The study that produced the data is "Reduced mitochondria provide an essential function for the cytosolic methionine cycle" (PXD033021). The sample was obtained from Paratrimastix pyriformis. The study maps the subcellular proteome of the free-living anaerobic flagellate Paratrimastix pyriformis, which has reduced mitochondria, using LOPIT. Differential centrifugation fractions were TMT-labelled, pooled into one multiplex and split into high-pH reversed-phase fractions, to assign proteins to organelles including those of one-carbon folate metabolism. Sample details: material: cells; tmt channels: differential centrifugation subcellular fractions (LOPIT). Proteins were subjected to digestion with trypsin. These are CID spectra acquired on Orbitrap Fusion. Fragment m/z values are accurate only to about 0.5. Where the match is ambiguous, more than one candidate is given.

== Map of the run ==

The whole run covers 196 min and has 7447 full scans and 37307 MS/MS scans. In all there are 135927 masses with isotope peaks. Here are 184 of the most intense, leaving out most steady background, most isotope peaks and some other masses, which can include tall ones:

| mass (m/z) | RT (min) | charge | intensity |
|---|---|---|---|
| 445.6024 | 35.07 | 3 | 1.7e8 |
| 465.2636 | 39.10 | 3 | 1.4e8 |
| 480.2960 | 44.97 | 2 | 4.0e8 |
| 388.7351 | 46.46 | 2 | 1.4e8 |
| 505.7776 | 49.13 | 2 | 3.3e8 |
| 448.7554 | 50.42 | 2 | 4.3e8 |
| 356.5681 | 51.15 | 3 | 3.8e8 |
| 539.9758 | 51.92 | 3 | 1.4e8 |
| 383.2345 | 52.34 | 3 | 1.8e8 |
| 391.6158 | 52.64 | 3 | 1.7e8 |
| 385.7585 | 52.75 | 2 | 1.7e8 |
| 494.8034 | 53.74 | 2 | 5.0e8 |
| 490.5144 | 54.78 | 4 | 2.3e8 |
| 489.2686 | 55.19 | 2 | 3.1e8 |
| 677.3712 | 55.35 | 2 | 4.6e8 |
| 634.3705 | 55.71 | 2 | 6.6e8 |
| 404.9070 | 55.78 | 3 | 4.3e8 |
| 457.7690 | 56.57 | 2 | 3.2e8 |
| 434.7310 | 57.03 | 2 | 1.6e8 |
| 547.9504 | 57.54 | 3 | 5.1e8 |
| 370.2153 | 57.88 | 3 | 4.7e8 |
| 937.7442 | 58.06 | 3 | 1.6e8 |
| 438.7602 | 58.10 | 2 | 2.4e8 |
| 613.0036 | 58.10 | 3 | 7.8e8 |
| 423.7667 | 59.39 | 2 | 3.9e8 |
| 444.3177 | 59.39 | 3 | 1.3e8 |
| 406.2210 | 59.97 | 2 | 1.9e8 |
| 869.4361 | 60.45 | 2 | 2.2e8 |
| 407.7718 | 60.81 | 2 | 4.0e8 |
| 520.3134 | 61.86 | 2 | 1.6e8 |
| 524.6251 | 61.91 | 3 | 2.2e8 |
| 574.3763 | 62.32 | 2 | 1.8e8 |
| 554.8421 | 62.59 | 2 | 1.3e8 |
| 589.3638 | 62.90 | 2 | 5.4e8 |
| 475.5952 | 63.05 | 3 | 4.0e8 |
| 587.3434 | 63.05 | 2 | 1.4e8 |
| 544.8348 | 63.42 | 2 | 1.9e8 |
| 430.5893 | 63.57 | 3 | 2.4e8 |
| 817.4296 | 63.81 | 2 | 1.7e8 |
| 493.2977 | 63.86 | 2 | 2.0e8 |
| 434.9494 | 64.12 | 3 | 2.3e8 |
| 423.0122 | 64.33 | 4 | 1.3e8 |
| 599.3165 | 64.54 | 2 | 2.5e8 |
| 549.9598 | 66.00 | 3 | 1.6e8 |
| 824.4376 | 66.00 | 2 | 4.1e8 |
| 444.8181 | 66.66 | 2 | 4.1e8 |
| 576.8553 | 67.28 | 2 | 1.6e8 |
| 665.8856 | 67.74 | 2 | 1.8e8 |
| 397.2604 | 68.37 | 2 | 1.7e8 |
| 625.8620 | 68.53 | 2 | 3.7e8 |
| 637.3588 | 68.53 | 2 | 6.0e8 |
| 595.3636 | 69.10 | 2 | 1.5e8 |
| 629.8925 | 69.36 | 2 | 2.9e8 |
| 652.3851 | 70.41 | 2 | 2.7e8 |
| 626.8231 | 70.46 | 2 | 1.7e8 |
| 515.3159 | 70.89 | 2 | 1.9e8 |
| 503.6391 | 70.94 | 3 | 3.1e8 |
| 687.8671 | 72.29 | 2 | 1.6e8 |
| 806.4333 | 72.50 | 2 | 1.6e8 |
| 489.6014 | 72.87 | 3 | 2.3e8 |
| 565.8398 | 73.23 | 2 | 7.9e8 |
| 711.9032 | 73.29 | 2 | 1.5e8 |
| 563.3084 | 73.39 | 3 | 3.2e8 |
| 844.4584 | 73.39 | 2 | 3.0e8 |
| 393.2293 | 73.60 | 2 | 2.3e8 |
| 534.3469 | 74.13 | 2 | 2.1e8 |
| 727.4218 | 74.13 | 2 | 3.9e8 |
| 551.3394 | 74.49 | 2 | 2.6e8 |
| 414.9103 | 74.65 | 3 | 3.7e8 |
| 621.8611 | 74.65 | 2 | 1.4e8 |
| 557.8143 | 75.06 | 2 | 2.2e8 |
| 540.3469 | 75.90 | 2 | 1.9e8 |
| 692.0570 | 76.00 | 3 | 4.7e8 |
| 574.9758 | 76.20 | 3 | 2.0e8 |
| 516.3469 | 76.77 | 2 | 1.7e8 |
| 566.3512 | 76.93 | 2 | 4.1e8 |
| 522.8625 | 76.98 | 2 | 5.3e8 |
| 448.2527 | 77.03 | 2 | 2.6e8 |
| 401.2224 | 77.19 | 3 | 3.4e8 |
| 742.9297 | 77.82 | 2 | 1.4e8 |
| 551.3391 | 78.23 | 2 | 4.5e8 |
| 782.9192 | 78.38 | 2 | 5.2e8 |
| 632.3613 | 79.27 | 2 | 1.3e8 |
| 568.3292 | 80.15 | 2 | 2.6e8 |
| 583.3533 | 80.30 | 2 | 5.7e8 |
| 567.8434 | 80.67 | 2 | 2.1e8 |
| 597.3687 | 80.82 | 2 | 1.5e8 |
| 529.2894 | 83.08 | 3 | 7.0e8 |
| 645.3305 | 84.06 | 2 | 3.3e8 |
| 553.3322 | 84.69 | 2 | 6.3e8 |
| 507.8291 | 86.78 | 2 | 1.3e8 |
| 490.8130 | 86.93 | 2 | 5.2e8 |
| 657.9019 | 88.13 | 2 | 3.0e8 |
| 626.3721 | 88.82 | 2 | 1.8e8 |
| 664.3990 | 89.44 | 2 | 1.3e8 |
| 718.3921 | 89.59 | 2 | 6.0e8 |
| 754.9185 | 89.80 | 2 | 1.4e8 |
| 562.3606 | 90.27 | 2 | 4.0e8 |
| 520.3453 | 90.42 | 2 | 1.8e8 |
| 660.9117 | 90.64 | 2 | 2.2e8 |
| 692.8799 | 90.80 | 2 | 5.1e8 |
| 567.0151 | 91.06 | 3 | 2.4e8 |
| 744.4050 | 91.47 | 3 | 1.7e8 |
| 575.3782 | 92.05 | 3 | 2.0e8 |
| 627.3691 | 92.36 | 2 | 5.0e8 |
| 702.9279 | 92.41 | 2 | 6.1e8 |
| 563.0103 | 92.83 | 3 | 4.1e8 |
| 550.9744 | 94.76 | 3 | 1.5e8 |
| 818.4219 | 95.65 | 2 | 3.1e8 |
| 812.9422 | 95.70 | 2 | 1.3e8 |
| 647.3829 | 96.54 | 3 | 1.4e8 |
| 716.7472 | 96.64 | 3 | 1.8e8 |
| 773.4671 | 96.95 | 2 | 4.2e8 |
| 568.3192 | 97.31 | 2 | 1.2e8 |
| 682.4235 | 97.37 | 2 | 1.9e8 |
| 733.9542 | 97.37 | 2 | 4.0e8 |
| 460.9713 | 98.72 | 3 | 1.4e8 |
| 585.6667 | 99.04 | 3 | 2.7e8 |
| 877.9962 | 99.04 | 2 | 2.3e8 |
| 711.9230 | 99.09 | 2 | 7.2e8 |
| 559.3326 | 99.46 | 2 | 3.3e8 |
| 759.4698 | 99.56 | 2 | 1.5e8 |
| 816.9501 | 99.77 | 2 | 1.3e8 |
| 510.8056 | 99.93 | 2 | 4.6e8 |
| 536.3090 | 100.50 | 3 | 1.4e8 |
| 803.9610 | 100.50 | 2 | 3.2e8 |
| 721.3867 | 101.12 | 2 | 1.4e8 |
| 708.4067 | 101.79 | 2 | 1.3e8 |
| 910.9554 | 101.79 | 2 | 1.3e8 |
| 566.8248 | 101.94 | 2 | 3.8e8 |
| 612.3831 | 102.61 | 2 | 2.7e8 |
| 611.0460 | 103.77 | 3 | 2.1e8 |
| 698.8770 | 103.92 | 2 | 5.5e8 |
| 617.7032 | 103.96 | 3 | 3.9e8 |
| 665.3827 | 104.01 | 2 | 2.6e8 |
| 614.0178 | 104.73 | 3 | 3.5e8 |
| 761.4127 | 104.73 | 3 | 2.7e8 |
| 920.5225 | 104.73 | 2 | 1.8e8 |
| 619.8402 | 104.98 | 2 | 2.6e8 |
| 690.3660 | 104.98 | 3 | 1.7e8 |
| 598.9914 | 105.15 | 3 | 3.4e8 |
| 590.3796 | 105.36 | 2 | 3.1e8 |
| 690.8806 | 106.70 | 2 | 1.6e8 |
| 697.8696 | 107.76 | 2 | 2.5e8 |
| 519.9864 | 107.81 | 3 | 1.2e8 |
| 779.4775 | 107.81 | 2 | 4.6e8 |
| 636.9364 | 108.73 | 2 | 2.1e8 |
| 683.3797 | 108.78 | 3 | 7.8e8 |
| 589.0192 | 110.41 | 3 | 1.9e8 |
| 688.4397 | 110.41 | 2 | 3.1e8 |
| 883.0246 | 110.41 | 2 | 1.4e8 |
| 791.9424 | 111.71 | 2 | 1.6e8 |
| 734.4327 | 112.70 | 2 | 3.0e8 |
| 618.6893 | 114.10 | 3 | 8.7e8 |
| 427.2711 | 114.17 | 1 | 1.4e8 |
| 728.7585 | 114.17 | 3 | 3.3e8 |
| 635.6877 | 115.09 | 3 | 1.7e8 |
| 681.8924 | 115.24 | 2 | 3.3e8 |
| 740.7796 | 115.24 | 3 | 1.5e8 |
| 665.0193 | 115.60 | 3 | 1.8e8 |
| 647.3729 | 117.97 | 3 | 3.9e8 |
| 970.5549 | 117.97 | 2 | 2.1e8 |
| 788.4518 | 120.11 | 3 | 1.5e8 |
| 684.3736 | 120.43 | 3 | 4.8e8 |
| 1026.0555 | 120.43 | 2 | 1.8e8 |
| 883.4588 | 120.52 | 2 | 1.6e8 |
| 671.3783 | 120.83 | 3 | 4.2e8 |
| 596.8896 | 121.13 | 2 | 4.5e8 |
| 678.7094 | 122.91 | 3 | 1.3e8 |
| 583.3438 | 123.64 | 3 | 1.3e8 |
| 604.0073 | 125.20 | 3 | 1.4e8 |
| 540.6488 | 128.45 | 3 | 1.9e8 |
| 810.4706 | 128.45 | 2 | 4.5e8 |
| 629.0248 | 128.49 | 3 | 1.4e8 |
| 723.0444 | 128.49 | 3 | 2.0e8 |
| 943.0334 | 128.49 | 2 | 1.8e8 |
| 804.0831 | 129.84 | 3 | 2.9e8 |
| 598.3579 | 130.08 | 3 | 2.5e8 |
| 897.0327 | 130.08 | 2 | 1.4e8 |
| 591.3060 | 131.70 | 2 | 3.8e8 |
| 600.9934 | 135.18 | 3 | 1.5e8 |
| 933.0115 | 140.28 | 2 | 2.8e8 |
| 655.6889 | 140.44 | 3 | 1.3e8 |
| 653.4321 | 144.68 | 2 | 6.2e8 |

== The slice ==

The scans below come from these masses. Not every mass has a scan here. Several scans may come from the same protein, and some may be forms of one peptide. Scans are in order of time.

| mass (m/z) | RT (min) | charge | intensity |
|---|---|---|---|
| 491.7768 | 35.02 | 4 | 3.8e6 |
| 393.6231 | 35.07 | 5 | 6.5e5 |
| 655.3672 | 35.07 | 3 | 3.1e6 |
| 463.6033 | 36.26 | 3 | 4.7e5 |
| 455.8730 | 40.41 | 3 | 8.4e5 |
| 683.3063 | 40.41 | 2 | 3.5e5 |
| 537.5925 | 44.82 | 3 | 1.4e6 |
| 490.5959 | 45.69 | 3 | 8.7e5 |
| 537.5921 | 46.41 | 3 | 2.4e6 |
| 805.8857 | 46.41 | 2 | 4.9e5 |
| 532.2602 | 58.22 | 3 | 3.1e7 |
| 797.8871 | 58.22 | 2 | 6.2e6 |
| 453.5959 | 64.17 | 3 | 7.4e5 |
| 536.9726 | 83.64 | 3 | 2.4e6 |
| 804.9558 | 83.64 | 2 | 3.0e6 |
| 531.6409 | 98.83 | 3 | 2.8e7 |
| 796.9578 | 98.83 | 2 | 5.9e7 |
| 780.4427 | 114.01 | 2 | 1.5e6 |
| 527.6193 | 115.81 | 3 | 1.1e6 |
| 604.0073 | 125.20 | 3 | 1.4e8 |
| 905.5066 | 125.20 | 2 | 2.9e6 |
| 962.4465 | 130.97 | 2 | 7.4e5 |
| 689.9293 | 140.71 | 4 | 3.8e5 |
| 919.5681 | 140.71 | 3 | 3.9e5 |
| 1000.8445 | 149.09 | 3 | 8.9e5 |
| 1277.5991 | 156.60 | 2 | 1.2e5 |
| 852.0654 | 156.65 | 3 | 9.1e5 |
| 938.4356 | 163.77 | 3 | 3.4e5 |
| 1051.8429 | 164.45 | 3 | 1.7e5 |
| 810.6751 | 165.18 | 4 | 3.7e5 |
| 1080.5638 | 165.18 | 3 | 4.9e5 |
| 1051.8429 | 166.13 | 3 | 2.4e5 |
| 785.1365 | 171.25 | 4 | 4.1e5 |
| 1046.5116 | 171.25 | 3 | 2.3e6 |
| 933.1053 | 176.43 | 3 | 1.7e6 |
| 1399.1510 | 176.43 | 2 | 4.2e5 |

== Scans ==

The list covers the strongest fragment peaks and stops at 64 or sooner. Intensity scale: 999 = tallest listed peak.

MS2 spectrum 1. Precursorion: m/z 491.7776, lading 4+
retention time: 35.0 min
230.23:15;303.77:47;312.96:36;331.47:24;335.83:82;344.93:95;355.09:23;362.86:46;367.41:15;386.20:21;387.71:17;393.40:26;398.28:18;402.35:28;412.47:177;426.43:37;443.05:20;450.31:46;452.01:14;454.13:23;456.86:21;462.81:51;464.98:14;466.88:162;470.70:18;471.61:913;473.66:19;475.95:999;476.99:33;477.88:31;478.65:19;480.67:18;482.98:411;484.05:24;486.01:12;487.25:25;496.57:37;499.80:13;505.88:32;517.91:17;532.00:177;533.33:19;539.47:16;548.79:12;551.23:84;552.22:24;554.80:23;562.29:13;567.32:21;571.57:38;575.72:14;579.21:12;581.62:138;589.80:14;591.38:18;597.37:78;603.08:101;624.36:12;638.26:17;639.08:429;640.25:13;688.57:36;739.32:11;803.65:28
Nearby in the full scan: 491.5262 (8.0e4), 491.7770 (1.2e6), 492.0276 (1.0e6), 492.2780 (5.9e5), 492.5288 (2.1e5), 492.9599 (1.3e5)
Identified fragments: 450.31: y3, 551.23: y4, 688.57: y5, 344.93: y5^2, 402.35: y6^2, 571.57: y10^2, 412.47: b3^2, 532.00: b6^2, 581.62: b7^2, 639.08: b8^2, 552.22: y4+i
Matches:
  (tmt)-HK(tmt)VPAAVDHTM(ox)QR, probability 99%
From: glycine dehydrogenase (aminomethyl-transferring) (PAPYR_3126, A0ABQ8UMW0)

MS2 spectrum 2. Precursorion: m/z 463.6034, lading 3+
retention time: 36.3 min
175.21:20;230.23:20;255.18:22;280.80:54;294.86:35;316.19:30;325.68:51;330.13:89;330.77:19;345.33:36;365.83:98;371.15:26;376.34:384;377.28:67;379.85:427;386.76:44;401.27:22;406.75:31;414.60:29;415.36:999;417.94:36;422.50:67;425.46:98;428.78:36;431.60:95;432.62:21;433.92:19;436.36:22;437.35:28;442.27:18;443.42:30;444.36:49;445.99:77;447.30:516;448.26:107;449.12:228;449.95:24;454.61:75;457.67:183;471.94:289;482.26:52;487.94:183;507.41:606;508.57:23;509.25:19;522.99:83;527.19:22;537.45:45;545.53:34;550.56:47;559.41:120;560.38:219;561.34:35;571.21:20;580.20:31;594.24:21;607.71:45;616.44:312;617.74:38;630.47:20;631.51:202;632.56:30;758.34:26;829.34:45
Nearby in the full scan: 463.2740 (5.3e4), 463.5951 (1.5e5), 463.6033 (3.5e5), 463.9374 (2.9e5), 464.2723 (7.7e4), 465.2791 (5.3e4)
Identified fragments: 376.34: y1, 447.30: y2, 560.38: y3, 631.51: y4, 365.83: y5^2, 401.27: y6^2, 330.13: b6^2, 758.34: b7, 379.85: b7^2, 829.34: b8, 415.36: b8^2, 471.94: b9^2, 507.41: b10^2, 457.67: prec-18^3, 377.28: y1+i, 448.26: y2+i, 561.34: y3+i, 632.56: y4+i
Matches:
  HNHAQAVALAK(tmt), probability 99%
From: glycine dehydrogenase (aminomethyl-transferring) (PAPYR_3126, A0ABQ8UMW0)

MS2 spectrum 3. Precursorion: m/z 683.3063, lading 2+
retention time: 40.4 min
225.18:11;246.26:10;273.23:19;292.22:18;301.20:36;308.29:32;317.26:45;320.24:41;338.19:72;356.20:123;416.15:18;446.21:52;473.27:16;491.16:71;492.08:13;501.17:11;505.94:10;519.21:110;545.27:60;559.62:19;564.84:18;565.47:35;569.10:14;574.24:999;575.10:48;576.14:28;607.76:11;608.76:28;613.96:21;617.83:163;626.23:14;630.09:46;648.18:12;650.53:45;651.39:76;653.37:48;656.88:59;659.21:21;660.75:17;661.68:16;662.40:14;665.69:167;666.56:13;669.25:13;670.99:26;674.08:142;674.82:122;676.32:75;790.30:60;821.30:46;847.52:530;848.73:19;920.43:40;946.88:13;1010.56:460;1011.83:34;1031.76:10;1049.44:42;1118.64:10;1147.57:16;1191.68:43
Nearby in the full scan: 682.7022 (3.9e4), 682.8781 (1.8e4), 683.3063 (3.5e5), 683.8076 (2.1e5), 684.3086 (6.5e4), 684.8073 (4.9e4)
Identified fragments: 317.26: y3, 446.21: y4, 545.27: y5, 676.32: y6, 790.30: y7, 847.52: y8, 1010.56: y9, 574.24: y10^2, 617.83: y11^2, 356.20: b3, 519.21: b4, 821.30: b7, 920.43: b8, 1049.44: b9, 608.76: y11-18^2, 338.19: b3-18, 491.16: a4, 674.08: prec-18^2
Matches:
  MSHYGNMVEAAR, probability 99%
From: glycine dehydrogenase (aminomethyl-transferring) (PAPYR_3126, A0ABQ8UMW0)

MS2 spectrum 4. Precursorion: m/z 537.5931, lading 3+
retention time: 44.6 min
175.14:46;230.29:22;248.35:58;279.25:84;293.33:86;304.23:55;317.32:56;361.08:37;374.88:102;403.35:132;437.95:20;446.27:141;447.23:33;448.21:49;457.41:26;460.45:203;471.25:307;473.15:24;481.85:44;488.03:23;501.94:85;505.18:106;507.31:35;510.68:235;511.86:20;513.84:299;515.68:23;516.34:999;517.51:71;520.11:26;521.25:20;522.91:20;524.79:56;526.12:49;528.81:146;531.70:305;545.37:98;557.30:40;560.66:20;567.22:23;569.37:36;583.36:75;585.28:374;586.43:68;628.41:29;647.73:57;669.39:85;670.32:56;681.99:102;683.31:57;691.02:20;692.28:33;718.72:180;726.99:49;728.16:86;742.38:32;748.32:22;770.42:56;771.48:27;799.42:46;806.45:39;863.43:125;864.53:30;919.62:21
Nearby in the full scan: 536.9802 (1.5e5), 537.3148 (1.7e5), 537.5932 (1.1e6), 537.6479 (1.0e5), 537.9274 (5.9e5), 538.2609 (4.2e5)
Relative to scan 3, this peptide measures about 245.16 Da heavier. Shared peaks include scan 3's y3, y4 and y5.
Identified fragments: 175.14: y1, 317.32: y3, 446.27: y4, 545.37: y5, 692.28: y6, 806.45: y7, 863.43: y8, 513.84: y9^2, 448.21: b2, 585.28: b3, 293.33: b3^2, 748.32: b4, 374.88: b4^2, 403.35: b5^2, 919.62: b6, 460.45: b6^2, 583.36: b8^2, 683.31: b10^2, 718.72: b11^2, 557.30: a3, 531.70: prec-18^3, 447.23: y4+i, 586.43: b3+i, 864.53: y8+i
Matches:
  (tmt)-MSHYGNM(ox)VEAAR, probability 99%
From: glycine dehydrogenase (aminomethyl-transferring) (PAPYR_3126, A0ABQ8UMW0)

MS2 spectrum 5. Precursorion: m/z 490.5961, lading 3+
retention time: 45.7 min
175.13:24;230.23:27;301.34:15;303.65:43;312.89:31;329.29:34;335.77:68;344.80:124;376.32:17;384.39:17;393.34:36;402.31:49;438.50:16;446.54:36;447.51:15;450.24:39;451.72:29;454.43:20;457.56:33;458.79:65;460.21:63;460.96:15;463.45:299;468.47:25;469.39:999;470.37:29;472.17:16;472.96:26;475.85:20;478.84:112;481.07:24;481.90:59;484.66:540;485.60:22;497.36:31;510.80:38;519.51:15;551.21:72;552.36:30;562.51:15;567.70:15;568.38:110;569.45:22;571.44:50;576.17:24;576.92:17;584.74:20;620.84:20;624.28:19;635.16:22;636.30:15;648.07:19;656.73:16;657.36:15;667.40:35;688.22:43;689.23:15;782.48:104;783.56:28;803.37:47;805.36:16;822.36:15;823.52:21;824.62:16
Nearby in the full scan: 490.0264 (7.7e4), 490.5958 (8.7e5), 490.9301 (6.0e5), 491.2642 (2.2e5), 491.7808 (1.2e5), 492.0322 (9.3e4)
Relative to scan 1, this peptide measures about 494.31 Da lighter. The peaks in common include scan 1's y3, y4, y5^2, y6^2 and y10^2.
Identified fragments: 175.13: y1, 450.24: y3, 551.21: y4, 344.80: y5^2, 803.37: y6, 402.31: y6^2, 571.44: y10^2, 329.29: b1, 497.36: b3, 568.38: b4, 667.40: b5, 782.48: b6, 510.80: b8^2, 469.39: a3, 484.66: prec-18^3, 552.36: y4+i, 569.45: b4+i, 783.56: b6+i
Matches:
  (tmt)-VPAAVDHTM(ox)QR, probability 99%
From: glycine dehydrogenase (aminomethyl-transferring) (PAPYR_3126, A0ABQ8UMW0)

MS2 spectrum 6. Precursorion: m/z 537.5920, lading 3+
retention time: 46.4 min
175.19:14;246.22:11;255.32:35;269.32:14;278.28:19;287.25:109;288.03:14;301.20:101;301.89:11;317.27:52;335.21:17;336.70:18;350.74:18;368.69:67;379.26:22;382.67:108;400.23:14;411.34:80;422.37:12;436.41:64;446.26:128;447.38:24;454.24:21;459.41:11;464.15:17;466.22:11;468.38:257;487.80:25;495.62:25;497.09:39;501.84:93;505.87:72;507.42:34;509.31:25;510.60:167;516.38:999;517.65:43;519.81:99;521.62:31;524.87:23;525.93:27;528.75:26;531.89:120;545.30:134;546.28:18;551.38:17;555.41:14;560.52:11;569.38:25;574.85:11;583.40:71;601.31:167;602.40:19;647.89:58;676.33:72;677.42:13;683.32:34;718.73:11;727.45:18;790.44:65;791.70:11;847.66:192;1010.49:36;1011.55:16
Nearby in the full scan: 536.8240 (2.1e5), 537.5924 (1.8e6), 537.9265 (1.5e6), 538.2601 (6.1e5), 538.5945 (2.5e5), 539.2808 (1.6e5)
The same precursor as scan 4, but 2 min later. A modification may sit on another residue here, which would move the fragments between the two sites. Recurring here: that scan's b10^2, y3, y4 and y5.
Identified fragments: 317.27: y3, 446.26: y4, 545.30: y5, 676.33: y6, 790.44: y7, 1010.49: y9, 505.87: y9^2, 601.31: b3, 301.20: b3^2, 382.67: b4^2, 411.34: b5^2, 468.38: b6^2, 647.89: b9^2, 683.32: b10^2, 524.87: b7-18^2, 531.89: prec-18^3, 447.38: y4+i, 546.28: y5+i, 602.40: b3+i, 677.42: y6+i, 1011.55: y9+i
Matches:
  (tmt)-M(ox)SHYGNMVEAAR, probability 99%
From: glycine dehydrogenase (aminomethyl-transferring) (PAPYR_3126, A0ABQ8UMW0)

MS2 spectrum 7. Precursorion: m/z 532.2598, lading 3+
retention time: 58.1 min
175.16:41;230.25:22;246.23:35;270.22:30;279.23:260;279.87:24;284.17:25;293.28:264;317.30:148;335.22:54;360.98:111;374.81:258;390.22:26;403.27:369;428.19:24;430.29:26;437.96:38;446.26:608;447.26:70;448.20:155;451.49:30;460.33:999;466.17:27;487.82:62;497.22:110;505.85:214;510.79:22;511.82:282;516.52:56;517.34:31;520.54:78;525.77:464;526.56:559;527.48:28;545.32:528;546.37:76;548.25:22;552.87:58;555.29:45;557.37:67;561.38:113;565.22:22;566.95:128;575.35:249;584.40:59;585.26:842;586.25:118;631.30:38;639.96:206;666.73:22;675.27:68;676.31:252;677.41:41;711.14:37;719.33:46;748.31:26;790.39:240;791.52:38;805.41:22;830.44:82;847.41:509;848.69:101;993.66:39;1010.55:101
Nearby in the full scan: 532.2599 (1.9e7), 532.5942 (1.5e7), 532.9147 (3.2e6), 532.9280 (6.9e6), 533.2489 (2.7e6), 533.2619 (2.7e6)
Relative to scan 3, this peptide measures about 229.16 Da heavier. The peaks in common include that scan's y3, y4, y5, y6, y7, y8 and y9. Moved by the same mass: scan 3's b3 to 585.26, b4 to 748.31.
Identified fragments: 175.16: y1, 246.23: y2, 317.30: y3, 446.26: y4, 545.32: y5, 676.31: y6, 790.39: y7, 847.41: y8, 1010.55: y9, 505.85: y9^2, 448.20: b2, 585.26: b3, 293.28: b3^2, 748.31: b4, 374.81: b4^2, 805.41: b5, 403.27: b5^2, 460.33: b6^2, 525.77: b7^2, 575.35: b8^2, 639.96: b9^2, 675.27: b10^2, 428.19: y4-18, 430.29: b2-18, 557.37: a3, 497.22: y9-17^2 or y9-18^2, 526.56: prec-18^3, 447.26: y4+i, 546.37: y5+i, 586.25: b3+i, 677.41: y6+i, 791.52: y7+i
Matches:
  (tmt)-MSHYGNMVEAAR, probability 99%
From: glycine dehydrogenase (aminomethyl-transferring) (PAPYR_3126, A0ABQ8UMW0)

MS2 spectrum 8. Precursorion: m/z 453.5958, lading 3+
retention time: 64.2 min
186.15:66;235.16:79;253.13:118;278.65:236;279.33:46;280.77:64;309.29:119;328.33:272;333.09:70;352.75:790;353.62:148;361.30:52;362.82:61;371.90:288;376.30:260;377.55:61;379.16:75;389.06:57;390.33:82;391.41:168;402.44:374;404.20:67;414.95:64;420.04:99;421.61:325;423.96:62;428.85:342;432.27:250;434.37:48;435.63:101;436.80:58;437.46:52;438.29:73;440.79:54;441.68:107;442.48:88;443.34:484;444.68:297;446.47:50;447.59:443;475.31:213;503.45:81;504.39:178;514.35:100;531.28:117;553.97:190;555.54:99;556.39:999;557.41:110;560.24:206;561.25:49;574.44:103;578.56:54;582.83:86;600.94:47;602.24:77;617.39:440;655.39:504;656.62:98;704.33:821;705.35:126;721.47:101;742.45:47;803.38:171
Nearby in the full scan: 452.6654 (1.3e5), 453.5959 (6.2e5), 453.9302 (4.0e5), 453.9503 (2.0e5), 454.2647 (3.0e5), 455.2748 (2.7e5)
Identified fragments: 253.13: y2, 560.24: y5, 280.77: y5^2, 617.39: y6, 309.29: y6^2, 704.33: y7, 352.75: y7^2, 803.38: y8, 402.44: y8^2, 443.34: b2, 556.39: b3, 655.39: b4, 742.45: b5, 371.90: b5^2, 428.85: b7^2, 553.97: b9^2, 602.24: b10^2, 362.82: b5-18^2, 391.41: b6-18^2, 447.59: prec-18^3, 557.41: b3+i, 561.25: y5+i, 705.35: y7+i
Matches:
  (tmt)-NVLVSGGLHPH, probability 99%
From: glycine dehydrogenase (aminomethyl-transferring) (PAPYR_3126, A0ABQ8UMW0)

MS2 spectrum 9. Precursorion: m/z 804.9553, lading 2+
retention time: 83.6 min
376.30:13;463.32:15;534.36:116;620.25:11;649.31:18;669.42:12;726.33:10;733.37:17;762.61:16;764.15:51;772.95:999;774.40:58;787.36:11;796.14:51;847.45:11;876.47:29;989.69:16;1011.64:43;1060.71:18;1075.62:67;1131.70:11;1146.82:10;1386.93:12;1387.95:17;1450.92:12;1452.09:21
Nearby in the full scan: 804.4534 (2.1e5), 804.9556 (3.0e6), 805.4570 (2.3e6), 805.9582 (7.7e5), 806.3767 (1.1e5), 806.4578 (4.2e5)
Identified fragments: 376.30: y1, 463.32: y2, 534.36: y3, 876.47: y6, 847.45: b6, 1075.62: b8, 796.14: prec-18^2
Matches:
  (tmt)-TM(ox)AALNLDASK(tmt), probability 99%
From: glycine dehydrogenase (aminomethyl-transferring) (PAPYR_3126, A0ABQ8UMW0)

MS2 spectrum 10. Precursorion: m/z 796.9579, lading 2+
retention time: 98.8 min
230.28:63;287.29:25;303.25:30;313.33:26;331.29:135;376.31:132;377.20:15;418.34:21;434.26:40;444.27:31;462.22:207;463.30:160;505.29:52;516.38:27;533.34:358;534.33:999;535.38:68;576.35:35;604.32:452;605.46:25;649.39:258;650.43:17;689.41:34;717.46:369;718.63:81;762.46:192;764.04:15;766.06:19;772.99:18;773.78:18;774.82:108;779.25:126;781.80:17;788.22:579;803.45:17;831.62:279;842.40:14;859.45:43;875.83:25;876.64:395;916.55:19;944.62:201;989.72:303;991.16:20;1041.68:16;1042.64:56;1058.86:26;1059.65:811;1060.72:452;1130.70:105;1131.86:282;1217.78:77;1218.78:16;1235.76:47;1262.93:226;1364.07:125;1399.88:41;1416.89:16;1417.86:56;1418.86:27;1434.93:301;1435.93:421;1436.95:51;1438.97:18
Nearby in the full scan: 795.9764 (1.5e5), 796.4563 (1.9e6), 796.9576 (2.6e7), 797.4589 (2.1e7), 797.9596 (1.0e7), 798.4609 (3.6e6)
Relative to scan 9, this peptide measures about 15.99 Da lighter. Shared peaks include that scan's y1, y3 and y6. Moved by the same mass: that scan's b6 to 831.62, b8 to 1059.65.
Identified fragments: 376.31: y1, 534.33: y3, 649.39: y4, 762.46: y5, 876.64: y6, 989.72: y7, 1060.72: y8, 1131.86: y9, 1262.93: y10, 331.29: b1, 462.22: b2, 533.34: b3, 604.32: b4, 717.46: b5, 831.62: b6, 944.62: b7, 1059.65: b8, 1130.70: b9, 1217.78: b10, 859.45: y6-17, 444.27: b2-18, 1041.68: b8-18, 303.25: a1, 434.26: a2, 505.29: a3, 576.35: a4, 689.41: a5, 788.22: prec-18^2, 377.20: y1+i, 535.38: y3+i, 605.46: b4+i, 650.43: y4+i, 718.63: b5+i, 1218.78: b10+i
Matches:
  (tmt)-TMAALNLDASK(tmt), probability 99%
From: glycine dehydrogenase (aminomethyl-transferring) (PAPYR_3126, A0ABQ8UMW0)

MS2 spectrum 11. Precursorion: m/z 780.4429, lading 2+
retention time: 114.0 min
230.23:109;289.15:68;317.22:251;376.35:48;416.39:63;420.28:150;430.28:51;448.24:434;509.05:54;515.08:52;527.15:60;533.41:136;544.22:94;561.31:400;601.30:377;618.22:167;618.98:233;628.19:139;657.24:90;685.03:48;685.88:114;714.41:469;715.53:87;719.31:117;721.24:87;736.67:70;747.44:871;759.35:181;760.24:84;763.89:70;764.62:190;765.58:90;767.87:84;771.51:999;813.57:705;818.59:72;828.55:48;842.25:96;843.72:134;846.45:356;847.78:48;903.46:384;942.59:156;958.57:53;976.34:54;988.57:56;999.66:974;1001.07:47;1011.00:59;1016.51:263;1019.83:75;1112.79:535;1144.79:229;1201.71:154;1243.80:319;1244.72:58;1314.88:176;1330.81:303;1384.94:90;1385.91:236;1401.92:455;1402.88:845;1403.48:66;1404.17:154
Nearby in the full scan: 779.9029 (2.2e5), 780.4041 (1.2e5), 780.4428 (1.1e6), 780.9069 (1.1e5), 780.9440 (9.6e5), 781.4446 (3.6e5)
Identified fragments: 416.39: y4, 544.22: y5, 657.24: y6, 714.41: y7, 813.57: y8, 942.59: y9, 999.66: y10, 1112.79: y11, 1243.80: y12, 317.22: b1, 448.24: b2, 561.31: b3, 618.22: b4, 747.44: b5, 846.45: b6, 903.46: b7, 1016.51: b8, 1144.79: b9, 1201.71: b10, 1314.88: b11, 1385.91: b12, 430.28: b2-18, 828.55: b6-18, 289.15: a1, 420.28: a2, 533.41: a3, 719.31: a5, 818.59: a6, 988.57: a8, 771.51: prec-18^2, 715.53: y7+i, 1244.72: y12+i
Matches:
  (tmt)-SMLGEVGLQGLAR, probability 99%
From: glycine dehydrogenase (aminomethyl-transferring) (PAPYR_3126, A0ABQ8UMW0)

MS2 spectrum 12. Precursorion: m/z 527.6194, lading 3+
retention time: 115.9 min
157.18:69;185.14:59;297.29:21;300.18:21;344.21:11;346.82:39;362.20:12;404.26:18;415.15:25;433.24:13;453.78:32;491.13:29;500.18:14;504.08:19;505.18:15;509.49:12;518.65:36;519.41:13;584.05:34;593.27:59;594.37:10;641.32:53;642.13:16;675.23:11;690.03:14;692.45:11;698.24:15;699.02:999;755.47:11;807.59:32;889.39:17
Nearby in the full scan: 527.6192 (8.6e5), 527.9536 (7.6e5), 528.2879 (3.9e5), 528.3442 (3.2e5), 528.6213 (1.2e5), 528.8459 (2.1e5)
Identified fragments: 593.27: y5, 346.82: y6^2, 807.59: y7, 453.78: y8^2, 584.05: y10^2, 641.32: y11^2, 699.02: y12^2, 185.14: b2, 300.18: b3, 415.15: b4, 889.39: b8, 594.37: y5+i
Matches:
  AIDDLFVDVPAHLR, probability 99%
From: glycine dehydrogenase (aminomethyl-transferring) (PAPYR_3126, A0ABQ8UMW0)

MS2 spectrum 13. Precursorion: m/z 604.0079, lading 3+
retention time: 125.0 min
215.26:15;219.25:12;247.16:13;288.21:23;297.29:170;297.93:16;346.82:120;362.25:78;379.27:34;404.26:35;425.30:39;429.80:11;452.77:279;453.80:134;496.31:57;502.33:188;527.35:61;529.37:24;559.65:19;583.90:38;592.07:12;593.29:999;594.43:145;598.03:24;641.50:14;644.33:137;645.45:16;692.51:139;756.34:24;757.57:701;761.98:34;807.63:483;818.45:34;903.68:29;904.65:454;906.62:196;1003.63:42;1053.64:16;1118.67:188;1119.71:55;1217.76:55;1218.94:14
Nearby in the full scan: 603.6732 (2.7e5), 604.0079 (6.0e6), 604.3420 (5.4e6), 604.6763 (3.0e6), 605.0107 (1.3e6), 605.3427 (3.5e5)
Against scan 12, this peptide measures about 229.17 Da heavier. Shared peaks include that scan's y5, y6^2, y7 and y10^2. Moved by the same mass: that scan's b3 to 529.37, b4 to 644.33, b8 to 1118.67.
Identified fragments: 288.21: y2, 425.30: y3, 496.31: y4, 593.29: y5, 692.51: y6, 346.82: y6^2, 807.63: y7, 404.26: y7^2, 906.62: y8, 1053.64: y9, 527.35: y9^2, 583.90: y10^2, 529.37: b3, 644.33: b4, 757.57: b5, 379.27: b5^2, 904.65: b6, 452.77: b6^2, 1003.63: b7, 502.33: b7^2, 1118.67: b8, 1217.76: b9, 761.98: b12^2, 818.45: b13^2, 297.29: y5^2 or y8-18^3, 594.43: y5+i, 645.45: b4+i, 1119.71: b8+i, 1218.94: b9+i
Matches:
  (tmt)-AIDDLFVDVPAHLR, probability 99%
From: glycine dehydrogenase (aminomethyl-transferring) (PAPYR_3126, A0ABQ8UMW0)

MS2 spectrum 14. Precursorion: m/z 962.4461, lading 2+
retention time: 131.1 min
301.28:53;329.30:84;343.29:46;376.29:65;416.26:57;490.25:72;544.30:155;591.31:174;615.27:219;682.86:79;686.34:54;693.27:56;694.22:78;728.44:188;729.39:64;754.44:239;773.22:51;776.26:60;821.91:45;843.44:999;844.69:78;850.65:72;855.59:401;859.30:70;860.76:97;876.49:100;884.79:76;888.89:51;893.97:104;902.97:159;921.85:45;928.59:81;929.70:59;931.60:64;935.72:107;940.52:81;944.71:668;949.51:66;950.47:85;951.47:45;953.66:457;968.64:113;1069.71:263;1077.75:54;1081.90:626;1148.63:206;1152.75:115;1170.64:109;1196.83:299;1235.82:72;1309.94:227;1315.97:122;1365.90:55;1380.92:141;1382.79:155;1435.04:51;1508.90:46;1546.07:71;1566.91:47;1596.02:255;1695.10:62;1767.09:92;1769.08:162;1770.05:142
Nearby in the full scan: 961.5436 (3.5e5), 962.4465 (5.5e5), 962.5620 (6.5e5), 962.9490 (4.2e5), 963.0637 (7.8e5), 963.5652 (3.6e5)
Identified fragments: 776.26: y7, 343.29: b1, 876.49: b6, 1077.75: b8, 1148.63: b9, 1235.82: b10, 1382.79: b11, 935.72: a7, 953.66: prec-18^2
Matches:
  (tmt)-LLGTDFSNASM(ox)YDGST, probability 99%
From: glycine dehydrogenase (aminomethyl-transferring) (PAPYR_3126, A0ABQ8UMW0)

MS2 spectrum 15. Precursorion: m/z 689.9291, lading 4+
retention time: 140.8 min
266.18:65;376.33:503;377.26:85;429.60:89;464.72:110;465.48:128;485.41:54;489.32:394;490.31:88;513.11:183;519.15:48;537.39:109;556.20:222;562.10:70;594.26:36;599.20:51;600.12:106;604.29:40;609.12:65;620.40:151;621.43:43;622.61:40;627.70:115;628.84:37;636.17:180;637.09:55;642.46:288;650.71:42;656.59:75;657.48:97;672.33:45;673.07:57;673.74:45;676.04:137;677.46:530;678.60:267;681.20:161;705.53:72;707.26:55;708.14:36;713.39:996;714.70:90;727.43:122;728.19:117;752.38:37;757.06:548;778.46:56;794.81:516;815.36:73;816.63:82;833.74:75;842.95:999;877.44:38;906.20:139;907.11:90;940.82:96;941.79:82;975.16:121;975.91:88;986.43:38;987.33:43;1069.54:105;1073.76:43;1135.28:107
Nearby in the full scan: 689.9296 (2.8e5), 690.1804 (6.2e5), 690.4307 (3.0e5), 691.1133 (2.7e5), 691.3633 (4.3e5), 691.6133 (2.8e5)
Identified fragments: 376.33: y1, 489.32: y2, 620.40: y3, 677.46: y4, 877.44: y6, 1073.76: y8, 537.39: y8^2, 600.12: b7^2, 727.43: b10^2, 842.95: b12^2, 1069.54: b17^2, 975.16: b15-18^2, 940.82: b14^2 or y16-18^2, 377.26: y1+i, 490.31: y2+i, 621.43: y3+i, 678.60: y4+i
Matches:
  (tmt)-K(tmt)NGTLLIGVVTEPVSLGMIK(tmt), probability 95%
From: glycine dehydrogenase (aminomethyl-transferring) (PAPYR_3126, A0ABQ8UMW0)

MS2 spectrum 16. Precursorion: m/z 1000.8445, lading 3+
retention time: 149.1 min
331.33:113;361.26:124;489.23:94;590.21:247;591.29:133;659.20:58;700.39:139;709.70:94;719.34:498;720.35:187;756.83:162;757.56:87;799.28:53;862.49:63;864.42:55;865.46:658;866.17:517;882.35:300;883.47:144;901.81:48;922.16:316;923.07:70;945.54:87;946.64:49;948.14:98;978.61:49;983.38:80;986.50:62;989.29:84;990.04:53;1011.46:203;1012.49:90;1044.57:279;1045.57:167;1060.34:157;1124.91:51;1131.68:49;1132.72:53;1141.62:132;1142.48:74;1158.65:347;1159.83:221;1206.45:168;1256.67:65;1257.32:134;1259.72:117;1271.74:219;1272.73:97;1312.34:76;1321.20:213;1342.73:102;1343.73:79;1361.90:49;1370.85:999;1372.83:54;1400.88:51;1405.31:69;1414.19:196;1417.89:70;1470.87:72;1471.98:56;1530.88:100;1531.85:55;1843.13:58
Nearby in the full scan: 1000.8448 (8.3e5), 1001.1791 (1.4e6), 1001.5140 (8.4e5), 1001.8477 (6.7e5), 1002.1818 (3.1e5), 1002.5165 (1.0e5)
Identified fragments: 361.26: y3, 489.23: y4, 590.21: y5, 882.35: y7, 1011.46: y8, 1158.65: y9, 1271.74: y10, 1342.73: y11, 1470.87: y12, 331.33: b1, 945.54: b6, 1044.57: b7, 1131.68: b8, 1259.72: b9, 1417.89: b11, 1530.88: b12, 865.46: b14^2, 1843.13: b15, 922.16: b15^2, 1060.34: b17^2, 1206.45: b19^2, 1256.67: b20^2, 1414.19: b23^2, 864.42: y7-18, 862.49: y15-18^2, 799.28: b5-17, 756.83: b12-18^2, 986.50: b16-18^2, 719.34: y6 or b4, 1141.62: y20^2 or b18^2, 883.47: y7+i, 946.64: b6+i, 1012.49: y8+i, 1045.57: b7+i, 1159.83: y9+i, 1272.73: y10+i, 1343.73: y11+i, 1471.98: y12+i, 1531.85: b12+i
Matches:
  (tmt)-TPYQPEVSQGTLQALFEYETQVSR, probability 99%
From: glycine dehydrogenase (aminomethyl-transferring) (PAPYR_3126, A0ABQ8UMW0)

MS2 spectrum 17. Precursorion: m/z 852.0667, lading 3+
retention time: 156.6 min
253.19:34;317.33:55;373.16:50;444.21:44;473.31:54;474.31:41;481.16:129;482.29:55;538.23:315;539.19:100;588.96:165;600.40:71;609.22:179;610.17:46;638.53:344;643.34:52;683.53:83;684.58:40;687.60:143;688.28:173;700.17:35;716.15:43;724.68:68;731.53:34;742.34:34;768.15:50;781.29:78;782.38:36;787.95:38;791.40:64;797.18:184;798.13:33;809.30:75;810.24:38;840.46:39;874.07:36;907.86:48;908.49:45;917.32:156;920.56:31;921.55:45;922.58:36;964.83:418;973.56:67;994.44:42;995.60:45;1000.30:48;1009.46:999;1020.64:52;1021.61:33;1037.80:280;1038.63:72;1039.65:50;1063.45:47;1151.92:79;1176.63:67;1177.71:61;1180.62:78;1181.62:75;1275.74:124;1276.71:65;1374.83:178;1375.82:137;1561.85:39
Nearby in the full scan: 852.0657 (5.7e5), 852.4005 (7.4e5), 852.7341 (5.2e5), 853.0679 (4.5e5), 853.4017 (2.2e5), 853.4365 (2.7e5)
Identified fragments: 253.19: y2, 481.16: y4, 538.23: y5, 609.22: y6, 994.44: y10, 1180.62: y12, 317.33: b1, 600.40: b4, 731.53: b5, 1063.45: b8, 1176.63: b9, 588.96: b9^2, 1275.74: b10, 638.53: b10^2, 1374.83: b11, 688.28: b11^2, 917.32: b16^2, 973.56: b17^2, 1009.46: b18^2, 1037.80: b19^2, 791.40: y8-18, 964.83: b17-18^2, 482.29: y4+i, 539.19: y5+i, 610.17: y6+i, 1177.71: b9+i, 1276.71: b10+i, 1375.82: b11+i
Matches:
  (tmt)-SPGEMGC(cam)DIVVGEGQSLAGPMSF, probability 99%
From: glycine dehydrogenase (aminomethyl-transferring) (PAPYR_3126, A0ABQ8UMW0)

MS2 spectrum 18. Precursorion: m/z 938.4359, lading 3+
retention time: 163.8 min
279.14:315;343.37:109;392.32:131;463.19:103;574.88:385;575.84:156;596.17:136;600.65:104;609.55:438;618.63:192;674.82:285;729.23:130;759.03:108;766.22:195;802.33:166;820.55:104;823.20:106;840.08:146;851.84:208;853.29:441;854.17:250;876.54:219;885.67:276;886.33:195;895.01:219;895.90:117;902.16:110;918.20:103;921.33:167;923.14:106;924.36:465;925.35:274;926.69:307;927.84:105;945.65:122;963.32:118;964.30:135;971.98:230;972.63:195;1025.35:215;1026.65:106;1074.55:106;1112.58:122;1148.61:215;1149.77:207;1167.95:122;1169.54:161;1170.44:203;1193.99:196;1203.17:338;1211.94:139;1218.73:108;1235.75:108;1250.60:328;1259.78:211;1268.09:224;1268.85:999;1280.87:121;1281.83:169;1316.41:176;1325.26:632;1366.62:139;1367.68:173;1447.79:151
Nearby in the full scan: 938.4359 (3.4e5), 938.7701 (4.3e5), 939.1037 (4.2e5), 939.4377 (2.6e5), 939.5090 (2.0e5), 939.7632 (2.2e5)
Compared with scan 14, this peptide measures about 889.41 Da heavier. The peaks in common include scan 14's b1, b6, b9 and b10.
Identified fragments: 279.14: y2, 392.32: y3, 463.19: y4, 853.29: y7, 924.36: y8, 1025.35: y9, 1112.58: y10, 1169.54: y11, 343.37: b1, 876.54: b6, 1148.61: b9, 574.88: b9^2, 1235.75: b10, 1366.62: b11, 823.20: b13^2, 851.84: b14^2, 895.01: b15^2, 945.65: b16^2, 1268.09: b22^2, 971.98: b17-18^2, 854.17: y7+i, 925.35: y8+i
Matches:
  (tmt)-LLGTDFSNASMYDGSTAC(cam)TEAILM(ox), probability 99%
From: glycine dehydrogenase (aminomethyl-transferring) (PAPYR_3126, A0ABQ8UMW0)

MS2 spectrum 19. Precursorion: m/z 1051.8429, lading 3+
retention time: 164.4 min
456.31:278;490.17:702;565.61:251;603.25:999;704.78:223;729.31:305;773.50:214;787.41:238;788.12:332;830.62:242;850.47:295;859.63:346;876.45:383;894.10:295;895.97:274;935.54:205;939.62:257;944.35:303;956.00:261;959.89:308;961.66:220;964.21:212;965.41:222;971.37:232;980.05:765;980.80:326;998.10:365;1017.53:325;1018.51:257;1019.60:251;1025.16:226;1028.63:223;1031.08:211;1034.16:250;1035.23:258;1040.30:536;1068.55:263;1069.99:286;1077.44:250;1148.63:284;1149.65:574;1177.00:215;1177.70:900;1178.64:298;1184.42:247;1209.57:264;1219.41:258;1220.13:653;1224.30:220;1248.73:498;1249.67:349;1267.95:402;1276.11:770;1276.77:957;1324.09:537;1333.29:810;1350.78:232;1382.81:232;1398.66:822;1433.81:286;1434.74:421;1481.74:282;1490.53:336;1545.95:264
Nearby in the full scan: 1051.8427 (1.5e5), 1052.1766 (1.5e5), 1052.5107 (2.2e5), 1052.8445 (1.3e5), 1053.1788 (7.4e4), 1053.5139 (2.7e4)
Compared with scan 14, this peptide measures about 1229.63 Da heavier. Recurring here: scan 14's b6, b8, b9 and b11.
Identified fragments: 490.17: y4, 603.25: y5, 787.41: y7, 1017.53: y9, 1177.70: y10, 1248.73: y11, 959.89: y17^2, 456.31: b2, 729.31: b5, 876.45: b6, 1077.44: b8, 1148.63: b9, 1382.81: b11, 773.50: b12^2, 859.63: b14^2, 1184.42: b20^2, 1219.41: b21^2, 1276.11: b22^2, 1433.81: b25^2, 1490.53: b26^2, 850.47: b14-18^2, 894.10: b15-18^2, 944.35: b16-18^2, 980.05: b17-18^2, 935.54: a7, 1018.51: y9+i, 1178.64: y10+i, 1249.67: y11+i
Matches:
  (tmt)-LLGTDFSNASM(ox)YDGSTAC(cam)TEAILMALR, probability 99%
From: glycine dehydrogenase (aminomethyl-transferring) (PAPYR_3126, A0ABQ8UMW0)

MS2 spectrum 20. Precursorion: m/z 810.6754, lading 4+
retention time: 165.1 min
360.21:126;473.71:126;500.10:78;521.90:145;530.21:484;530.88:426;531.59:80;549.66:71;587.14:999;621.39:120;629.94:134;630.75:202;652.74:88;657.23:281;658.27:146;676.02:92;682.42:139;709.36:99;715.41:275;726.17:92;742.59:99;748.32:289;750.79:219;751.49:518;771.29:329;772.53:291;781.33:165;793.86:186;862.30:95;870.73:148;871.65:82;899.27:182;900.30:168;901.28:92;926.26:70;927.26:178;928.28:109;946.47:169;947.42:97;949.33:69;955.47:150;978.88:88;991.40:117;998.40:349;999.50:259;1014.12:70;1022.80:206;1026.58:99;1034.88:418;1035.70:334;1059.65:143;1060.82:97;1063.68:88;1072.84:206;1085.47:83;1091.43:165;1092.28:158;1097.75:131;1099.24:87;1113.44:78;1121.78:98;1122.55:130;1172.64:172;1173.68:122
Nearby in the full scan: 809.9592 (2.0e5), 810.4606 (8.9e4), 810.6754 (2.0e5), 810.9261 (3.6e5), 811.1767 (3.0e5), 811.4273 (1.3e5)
Identified fragments: 360.21: y3, 657.23: y6, 771.29: y7, 899.27: y8, 998.40: y9, 500.10: y9^2, 549.66: y10^2, 870.73: y17^2, 927.26: y18^2, 991.40: y19^2, 1034.88: y20^2, 946.47: b7, 1059.65: b8, 530.21: b8^2, 1172.64: b9, 1121.78: b20^2, 658.27: y6+i, 947.42: b7+i, 999.50: y9+i, 1060.82: b8+i, 1173.68: b9+i
Matches:
  (tmt)-DVTGTENLISQLDANTAAVVVQNPTVFGH, probability 90%
From: glycine dehydrogenase (aminomethyl-transferring) (PAPYR_3126, A0ABQ8UMW0)

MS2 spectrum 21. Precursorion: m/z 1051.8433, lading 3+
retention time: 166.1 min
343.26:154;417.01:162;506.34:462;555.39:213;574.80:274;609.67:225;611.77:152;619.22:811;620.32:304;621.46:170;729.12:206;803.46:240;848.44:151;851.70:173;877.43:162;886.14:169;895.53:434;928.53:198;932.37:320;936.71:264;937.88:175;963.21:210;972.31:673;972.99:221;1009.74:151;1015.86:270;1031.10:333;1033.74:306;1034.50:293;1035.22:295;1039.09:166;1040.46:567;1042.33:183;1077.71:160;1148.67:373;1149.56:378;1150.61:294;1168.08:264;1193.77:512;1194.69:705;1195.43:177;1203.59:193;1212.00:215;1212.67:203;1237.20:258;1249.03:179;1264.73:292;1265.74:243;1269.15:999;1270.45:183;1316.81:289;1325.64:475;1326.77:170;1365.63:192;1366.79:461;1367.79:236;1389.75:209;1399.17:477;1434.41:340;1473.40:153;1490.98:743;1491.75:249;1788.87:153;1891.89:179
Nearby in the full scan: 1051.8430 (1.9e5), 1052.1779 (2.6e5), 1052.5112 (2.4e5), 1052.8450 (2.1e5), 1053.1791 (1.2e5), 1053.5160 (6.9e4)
Compared with scan 18, this peptide measures about 340.22 Da heavier. Shared peaks include scan 18's b1, b9, b11 and b14^2. Moved by the same mass: that scan's y2 to 619.22 (y5 here), y4 to 803.46 (y7 here), y7 to 1193.77 (y10 here), y8 to 1264.73 (y11 here), y9 to 1365.63 (y12 here).
Identified fragments: 506.34: y4, 619.22: y5, 803.46: y7, 932.37: y8, 1033.74: y9, 1193.77: y10, 1264.73: y11, 1365.63: y12, 1039.09: y19^2, 1270.45: y23^2, 343.26: b1, 1077.71: b8, 1148.67: b9, 1366.79: b11, 851.70: b14^2, 1788.87: b15, 1212.00: b21^2, 936.71: b16-18^2, 972.31: b17-18^2, 886.14: b15-18^2 or y16-17^2, 620.32: y5+i, 1265.74: y11+i, 1367.79: b11+i
Matches:
  (tmt)-LLGTDFSNASMYDGSTAC(cam)TEAILM(ox)ALR, probability 99%
From: glycine dehydrogenase (aminomethyl-transferring) (PAPYR_3126, A0ABQ8UMW0)

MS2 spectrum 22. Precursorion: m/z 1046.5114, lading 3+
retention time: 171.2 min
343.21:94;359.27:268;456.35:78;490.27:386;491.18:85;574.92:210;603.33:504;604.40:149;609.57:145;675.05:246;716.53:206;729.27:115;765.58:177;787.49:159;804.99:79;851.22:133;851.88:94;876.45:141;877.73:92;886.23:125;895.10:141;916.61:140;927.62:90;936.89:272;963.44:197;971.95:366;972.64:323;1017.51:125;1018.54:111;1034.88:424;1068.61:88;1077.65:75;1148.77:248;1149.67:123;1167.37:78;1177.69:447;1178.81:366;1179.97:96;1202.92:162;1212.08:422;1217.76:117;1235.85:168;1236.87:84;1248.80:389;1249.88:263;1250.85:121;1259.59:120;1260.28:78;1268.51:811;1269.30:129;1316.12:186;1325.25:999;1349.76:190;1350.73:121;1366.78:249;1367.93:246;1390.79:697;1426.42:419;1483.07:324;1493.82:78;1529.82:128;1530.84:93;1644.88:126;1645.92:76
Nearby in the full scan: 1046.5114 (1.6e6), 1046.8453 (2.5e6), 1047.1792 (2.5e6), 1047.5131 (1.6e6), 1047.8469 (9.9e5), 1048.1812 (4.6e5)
Compared with scan 19, the neutral mass is about 15.99 Da lighter. Shared peaks include scan 19's b8, b9, y4, y5, y7, y9, y10 and y11. Moved by the same mass, divided by the ion's charge: that scan's b11 to 1366.78, b12^2 to 765.58, b14^2 to 851.88, b22^2 to 1268.51.
Identified fragments: 359.27: y3, 490.27: y4, 603.33: y5, 716.53: y6, 787.49: y7, 916.61: y8, 1017.51: y9, 1177.69: y10, 1248.80: y11, 1349.76: y12, 1493.82: y14, 804.99: y15^2, 343.21: b1, 456.35: b2, 876.45: b6, 963.44: b7, 1077.65: b8, 1148.77: b9, 1235.85: b10, 1366.78: b11, 1529.82: b12, 765.58: b12^2, 1644.88: b13, 851.88: b14^2, 895.10: b15^2, 1268.51: b22^2, 1217.76: b10-18, 971.95: b17-18^2, 1167.37: b20-18^2, 886.23: b15-18^2 or y16^2, 491.18: y4+i, 604.40: y5+i, 1149.67: b9+i, 1178.81: y10+i, 1236.87: b10+i, 1249.88: y11+i, 1350.73: y12+i, 1367.93: b11+i, 1530.84: b12+i, 1645.92: b13+i
Matches:
  (tmt)-LLGTDFSNASMYDGSTAC(cam)TEAILMALR, probability 99%
From: glycine dehydrogenase (aminomethyl-transferring) (PAPYR_3126, A0ABQ8UMW0)

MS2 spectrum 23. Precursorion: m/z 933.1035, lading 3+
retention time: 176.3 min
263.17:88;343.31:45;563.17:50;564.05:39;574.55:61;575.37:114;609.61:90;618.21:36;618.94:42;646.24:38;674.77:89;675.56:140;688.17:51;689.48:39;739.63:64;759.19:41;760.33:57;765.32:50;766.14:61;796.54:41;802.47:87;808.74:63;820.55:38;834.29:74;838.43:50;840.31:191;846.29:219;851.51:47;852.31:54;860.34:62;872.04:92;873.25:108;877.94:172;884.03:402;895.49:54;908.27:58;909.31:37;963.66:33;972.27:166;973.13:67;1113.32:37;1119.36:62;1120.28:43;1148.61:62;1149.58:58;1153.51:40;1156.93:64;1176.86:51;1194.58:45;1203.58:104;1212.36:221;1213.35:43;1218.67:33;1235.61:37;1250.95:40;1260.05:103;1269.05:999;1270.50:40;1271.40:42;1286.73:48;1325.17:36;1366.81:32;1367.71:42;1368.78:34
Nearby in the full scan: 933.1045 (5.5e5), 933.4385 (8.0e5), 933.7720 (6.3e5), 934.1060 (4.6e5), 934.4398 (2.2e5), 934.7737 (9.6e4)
Compared with scan 18, the neutral mass is about 16.00 Da lighter. Shared peaks include scan 18's b1, b9, b10, b11 and b14^2. Shifted by that mass: that scan's y2 to 263.17, y11 to 1153.51.
Identified fragments: 263.17: y2, 1153.51: y11, 343.31: b1, 963.66: b7, 1148.61: b9, 1235.61: b10, 1366.81: b11, 851.51: b14^2, 1218.67: b10-17, 972.27: b17-18^2
Matches:
  (tmt)-LLGTDFSNASMYDGSTAC(cam)TEAILM, probability 90%
From: glycine dehydrogenase (aminomethyl-transferring) (PAPYR_3126, A0ABQ8UMW0)

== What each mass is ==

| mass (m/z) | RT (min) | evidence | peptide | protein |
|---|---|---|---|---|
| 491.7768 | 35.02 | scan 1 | (tmt)-HK(tmt)VPAAVDHTM(ox)QR | glycine dehydrogenase (aminomethyl-transferring) (A0ABQ8UMW0) |
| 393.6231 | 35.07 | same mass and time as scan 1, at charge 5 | (tmt)-HK(tmt)VPAAVDHTM(ox)QR | glycine dehydrogenase (aminomethyl-transferring) (A0ABQ8UMW0) |
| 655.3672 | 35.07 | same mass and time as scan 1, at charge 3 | (tmt)-HK(tmt)VPAAVDHTM(ox)QR | glycine dehydrogenase (aminomethyl-transferring) (A0ABQ8UMW0) |
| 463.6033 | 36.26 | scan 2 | HNHAQAVALAK(tmt) | glycine dehydrogenase (aminomethyl-transferring) (A0ABQ8UMW0) |
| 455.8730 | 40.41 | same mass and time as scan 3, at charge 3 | MSHYGNMVEAAR | glycine dehydrogenase (aminomethyl-transferring) (A0ABQ8UMW0) |
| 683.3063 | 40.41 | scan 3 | MSHYGNMVEAAR | glycine dehydrogenase (aminomethyl-transferring) (A0ABQ8UMW0) |
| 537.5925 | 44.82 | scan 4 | (tmt)-MSHYGNM(ox)VEAAR | glycine dehydrogenase (aminomethyl-transferring) (A0ABQ8UMW0) |
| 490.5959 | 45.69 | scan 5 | (tmt)-VPAAVDHTM(ox)QR | glycine dehydrogenase (aminomethyl-transferring) (A0ABQ8UMW0) |
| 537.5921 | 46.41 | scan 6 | (tmt)-M(ox)SHYGNMVEAAR | glycine dehydrogenase (aminomethyl-transferring) (A0ABQ8UMW0) |
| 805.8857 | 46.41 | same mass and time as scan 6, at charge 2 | (tmt)-M(ox)SHYGNMVEAAR | glycine dehydrogenase (aminomethyl-transferring) (A0ABQ8UMW0) |
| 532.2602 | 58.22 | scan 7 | (tmt)-MSHYGNMVEAAR | glycine dehydrogenase (aminomethyl-transferring) (A0ABQ8UMW0) |
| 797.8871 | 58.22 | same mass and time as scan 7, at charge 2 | (tmt)-MSHYGNMVEAAR | glycine dehydrogenase (aminomethyl-transferring) (A0ABQ8UMW0) |
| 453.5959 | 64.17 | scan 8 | (tmt)-NVLVSGGLHPH | glycine dehydrogenase (aminomethyl-transferring) (A0ABQ8UMW0) |
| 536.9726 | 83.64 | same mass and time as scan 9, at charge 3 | (tmt)-TM(ox)AALNLDASK(tmt) | glycine dehydrogenase (aminomethyl-transferring) (A0ABQ8UMW0) |
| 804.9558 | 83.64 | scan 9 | (tmt)-TM(ox)AALNLDASK(tmt) | glycine dehydrogenase (aminomethyl-transferring) (A0ABQ8UMW0) |
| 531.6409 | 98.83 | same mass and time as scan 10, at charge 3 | (tmt)-TMAALNLDASK(tmt) | glycine dehydrogenase (aminomethyl-transferring) (A0ABQ8UMW0) |
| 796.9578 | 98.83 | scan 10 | (tmt)-TMAALNLDASK(tmt) | glycine dehydrogenase (aminomethyl-transferring) (A0ABQ8UMW0) |
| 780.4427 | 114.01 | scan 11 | (tmt)-SMLGEVGLQGLAR | glycine dehydrogenase (aminomethyl-transferring) (A0ABQ8UMW0) |
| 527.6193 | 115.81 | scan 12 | AIDDLFVDVPAHLR | glycine dehydrogenase (aminomethyl-transferring) (A0ABQ8UMW0) |
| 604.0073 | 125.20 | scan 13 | (tmt)-AIDDLFVDVPAHLR | glycine dehydrogenase (aminomethyl-transferring) (A0ABQ8UMW0) |
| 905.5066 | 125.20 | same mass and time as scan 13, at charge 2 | (tmt)-AIDDLFVDVPAHLR | glycine dehydrogenase (aminomethyl-transferring) (A0ABQ8UMW0) |
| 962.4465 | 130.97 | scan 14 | (tmt)-LLGTDFSNASM(ox)YDGST | glycine dehydrogenase (aminomethyl-transferring) (A0ABQ8UMW0) |
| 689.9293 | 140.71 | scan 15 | (tmt)-K(tmt)NGTLLIGVVTEPVSLGMIK(tmt) | glycine dehydrogenase (aminomethyl-transferring) (A0ABQ8UMW0) |
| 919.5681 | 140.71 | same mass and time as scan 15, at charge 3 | (tmt)-K(tmt)NGTLLIGVVTEPVSLGMIK(tmt) | glycine dehydrogenase (aminomethyl-transferring) (A0ABQ8UMW0) |
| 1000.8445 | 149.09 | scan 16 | (tmt)-TPYQPEVSQGTLQALFEYETQVSR | glycine dehydrogenase (aminomethyl-transferring) (A0ABQ8UMW0) |
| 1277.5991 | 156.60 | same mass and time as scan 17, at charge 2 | (tmt)-SPGEMGC(cam)DIVVGEGQSLAGPMSF | glycine dehydrogenase (aminomethyl-transferring) (A0ABQ8UMW0) |
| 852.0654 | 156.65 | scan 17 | (tmt)-SPGEMGC(cam)DIVVGEGQSLAGPMSF | glycine dehydrogenase (aminomethyl-transferring) (A0ABQ8UMW0) |
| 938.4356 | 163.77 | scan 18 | (tmt)-LLGTDFSNASMYDGSTAC(cam)TEAILM(ox) | glycine dehydrogenase (aminomethyl-transferring) (A0ABQ8UMW0) |
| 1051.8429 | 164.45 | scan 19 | (tmt)-LLGTDFSNASM(ox)YDGSTAC(cam)TEAILMALR | glycine dehydrogenase (aminomethyl-transferring) (A0ABQ8UMW0) |
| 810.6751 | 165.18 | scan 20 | (tmt)-DVTGTENLISQLDANTAAVVVQNPTVFGH | glycine dehydrogenase (aminomethyl-transferring) (A0ABQ8UMW0) |
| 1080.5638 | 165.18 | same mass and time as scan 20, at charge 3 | (tmt)-DVTGTENLISQLDANTAAVVVQNPTVFGH | glycine dehydrogenase (aminomethyl-transferring) (A0ABQ8UMW0) |
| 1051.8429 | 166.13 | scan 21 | (tmt)-LLGTDFSNASMYDGSTAC(cam)TEAILM(ox)ALR | glycine dehydrogenase (aminomethyl-transferring) (A0ABQ8UMW0) |
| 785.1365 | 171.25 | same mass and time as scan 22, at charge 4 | (tmt)-LLGTDFSNASMYDGSTAC(cam)TEAILMALR | glycine dehydrogenase (aminomethyl-transferring) (A0ABQ8UMW0) |
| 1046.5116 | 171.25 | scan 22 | (tmt)-LLGTDFSNASMYDGSTAC(cam)TEAILMALR | glycine dehydrogenase (aminomethyl-transferring) (A0ABQ8UMW0) |
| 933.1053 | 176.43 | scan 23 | (tmt)-LLGTDFSNASMYDGSTAC(cam)TEAILM | glycine dehydrogenase (aminomethyl-transferring) (A0ABQ8UMW0) |
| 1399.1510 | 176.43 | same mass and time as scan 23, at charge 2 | (tmt)-LLGTDFSNASMYDGSTAC(cam)TEAILM | glycine dehydrogenase (aminomethyl-transferring) (A0ABQ8UMW0) |

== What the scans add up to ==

- Scans 1, 2, 3, 4, 5, 6, 7, 8, 9, 10, 11, 12, 13, 14, 15, 16, 17, 18, 19, 20, 21, 22 and 23: 15 peptides of glycine dehydrogenase (aminomethyl-transferring) (PAPYR_3126, A0ABQ8UMW0). These scans cover residues 52-65, 86-96, 108-120, 128-178, 185-195, 206-246, 260-302 and 373-396 of its 479 residues.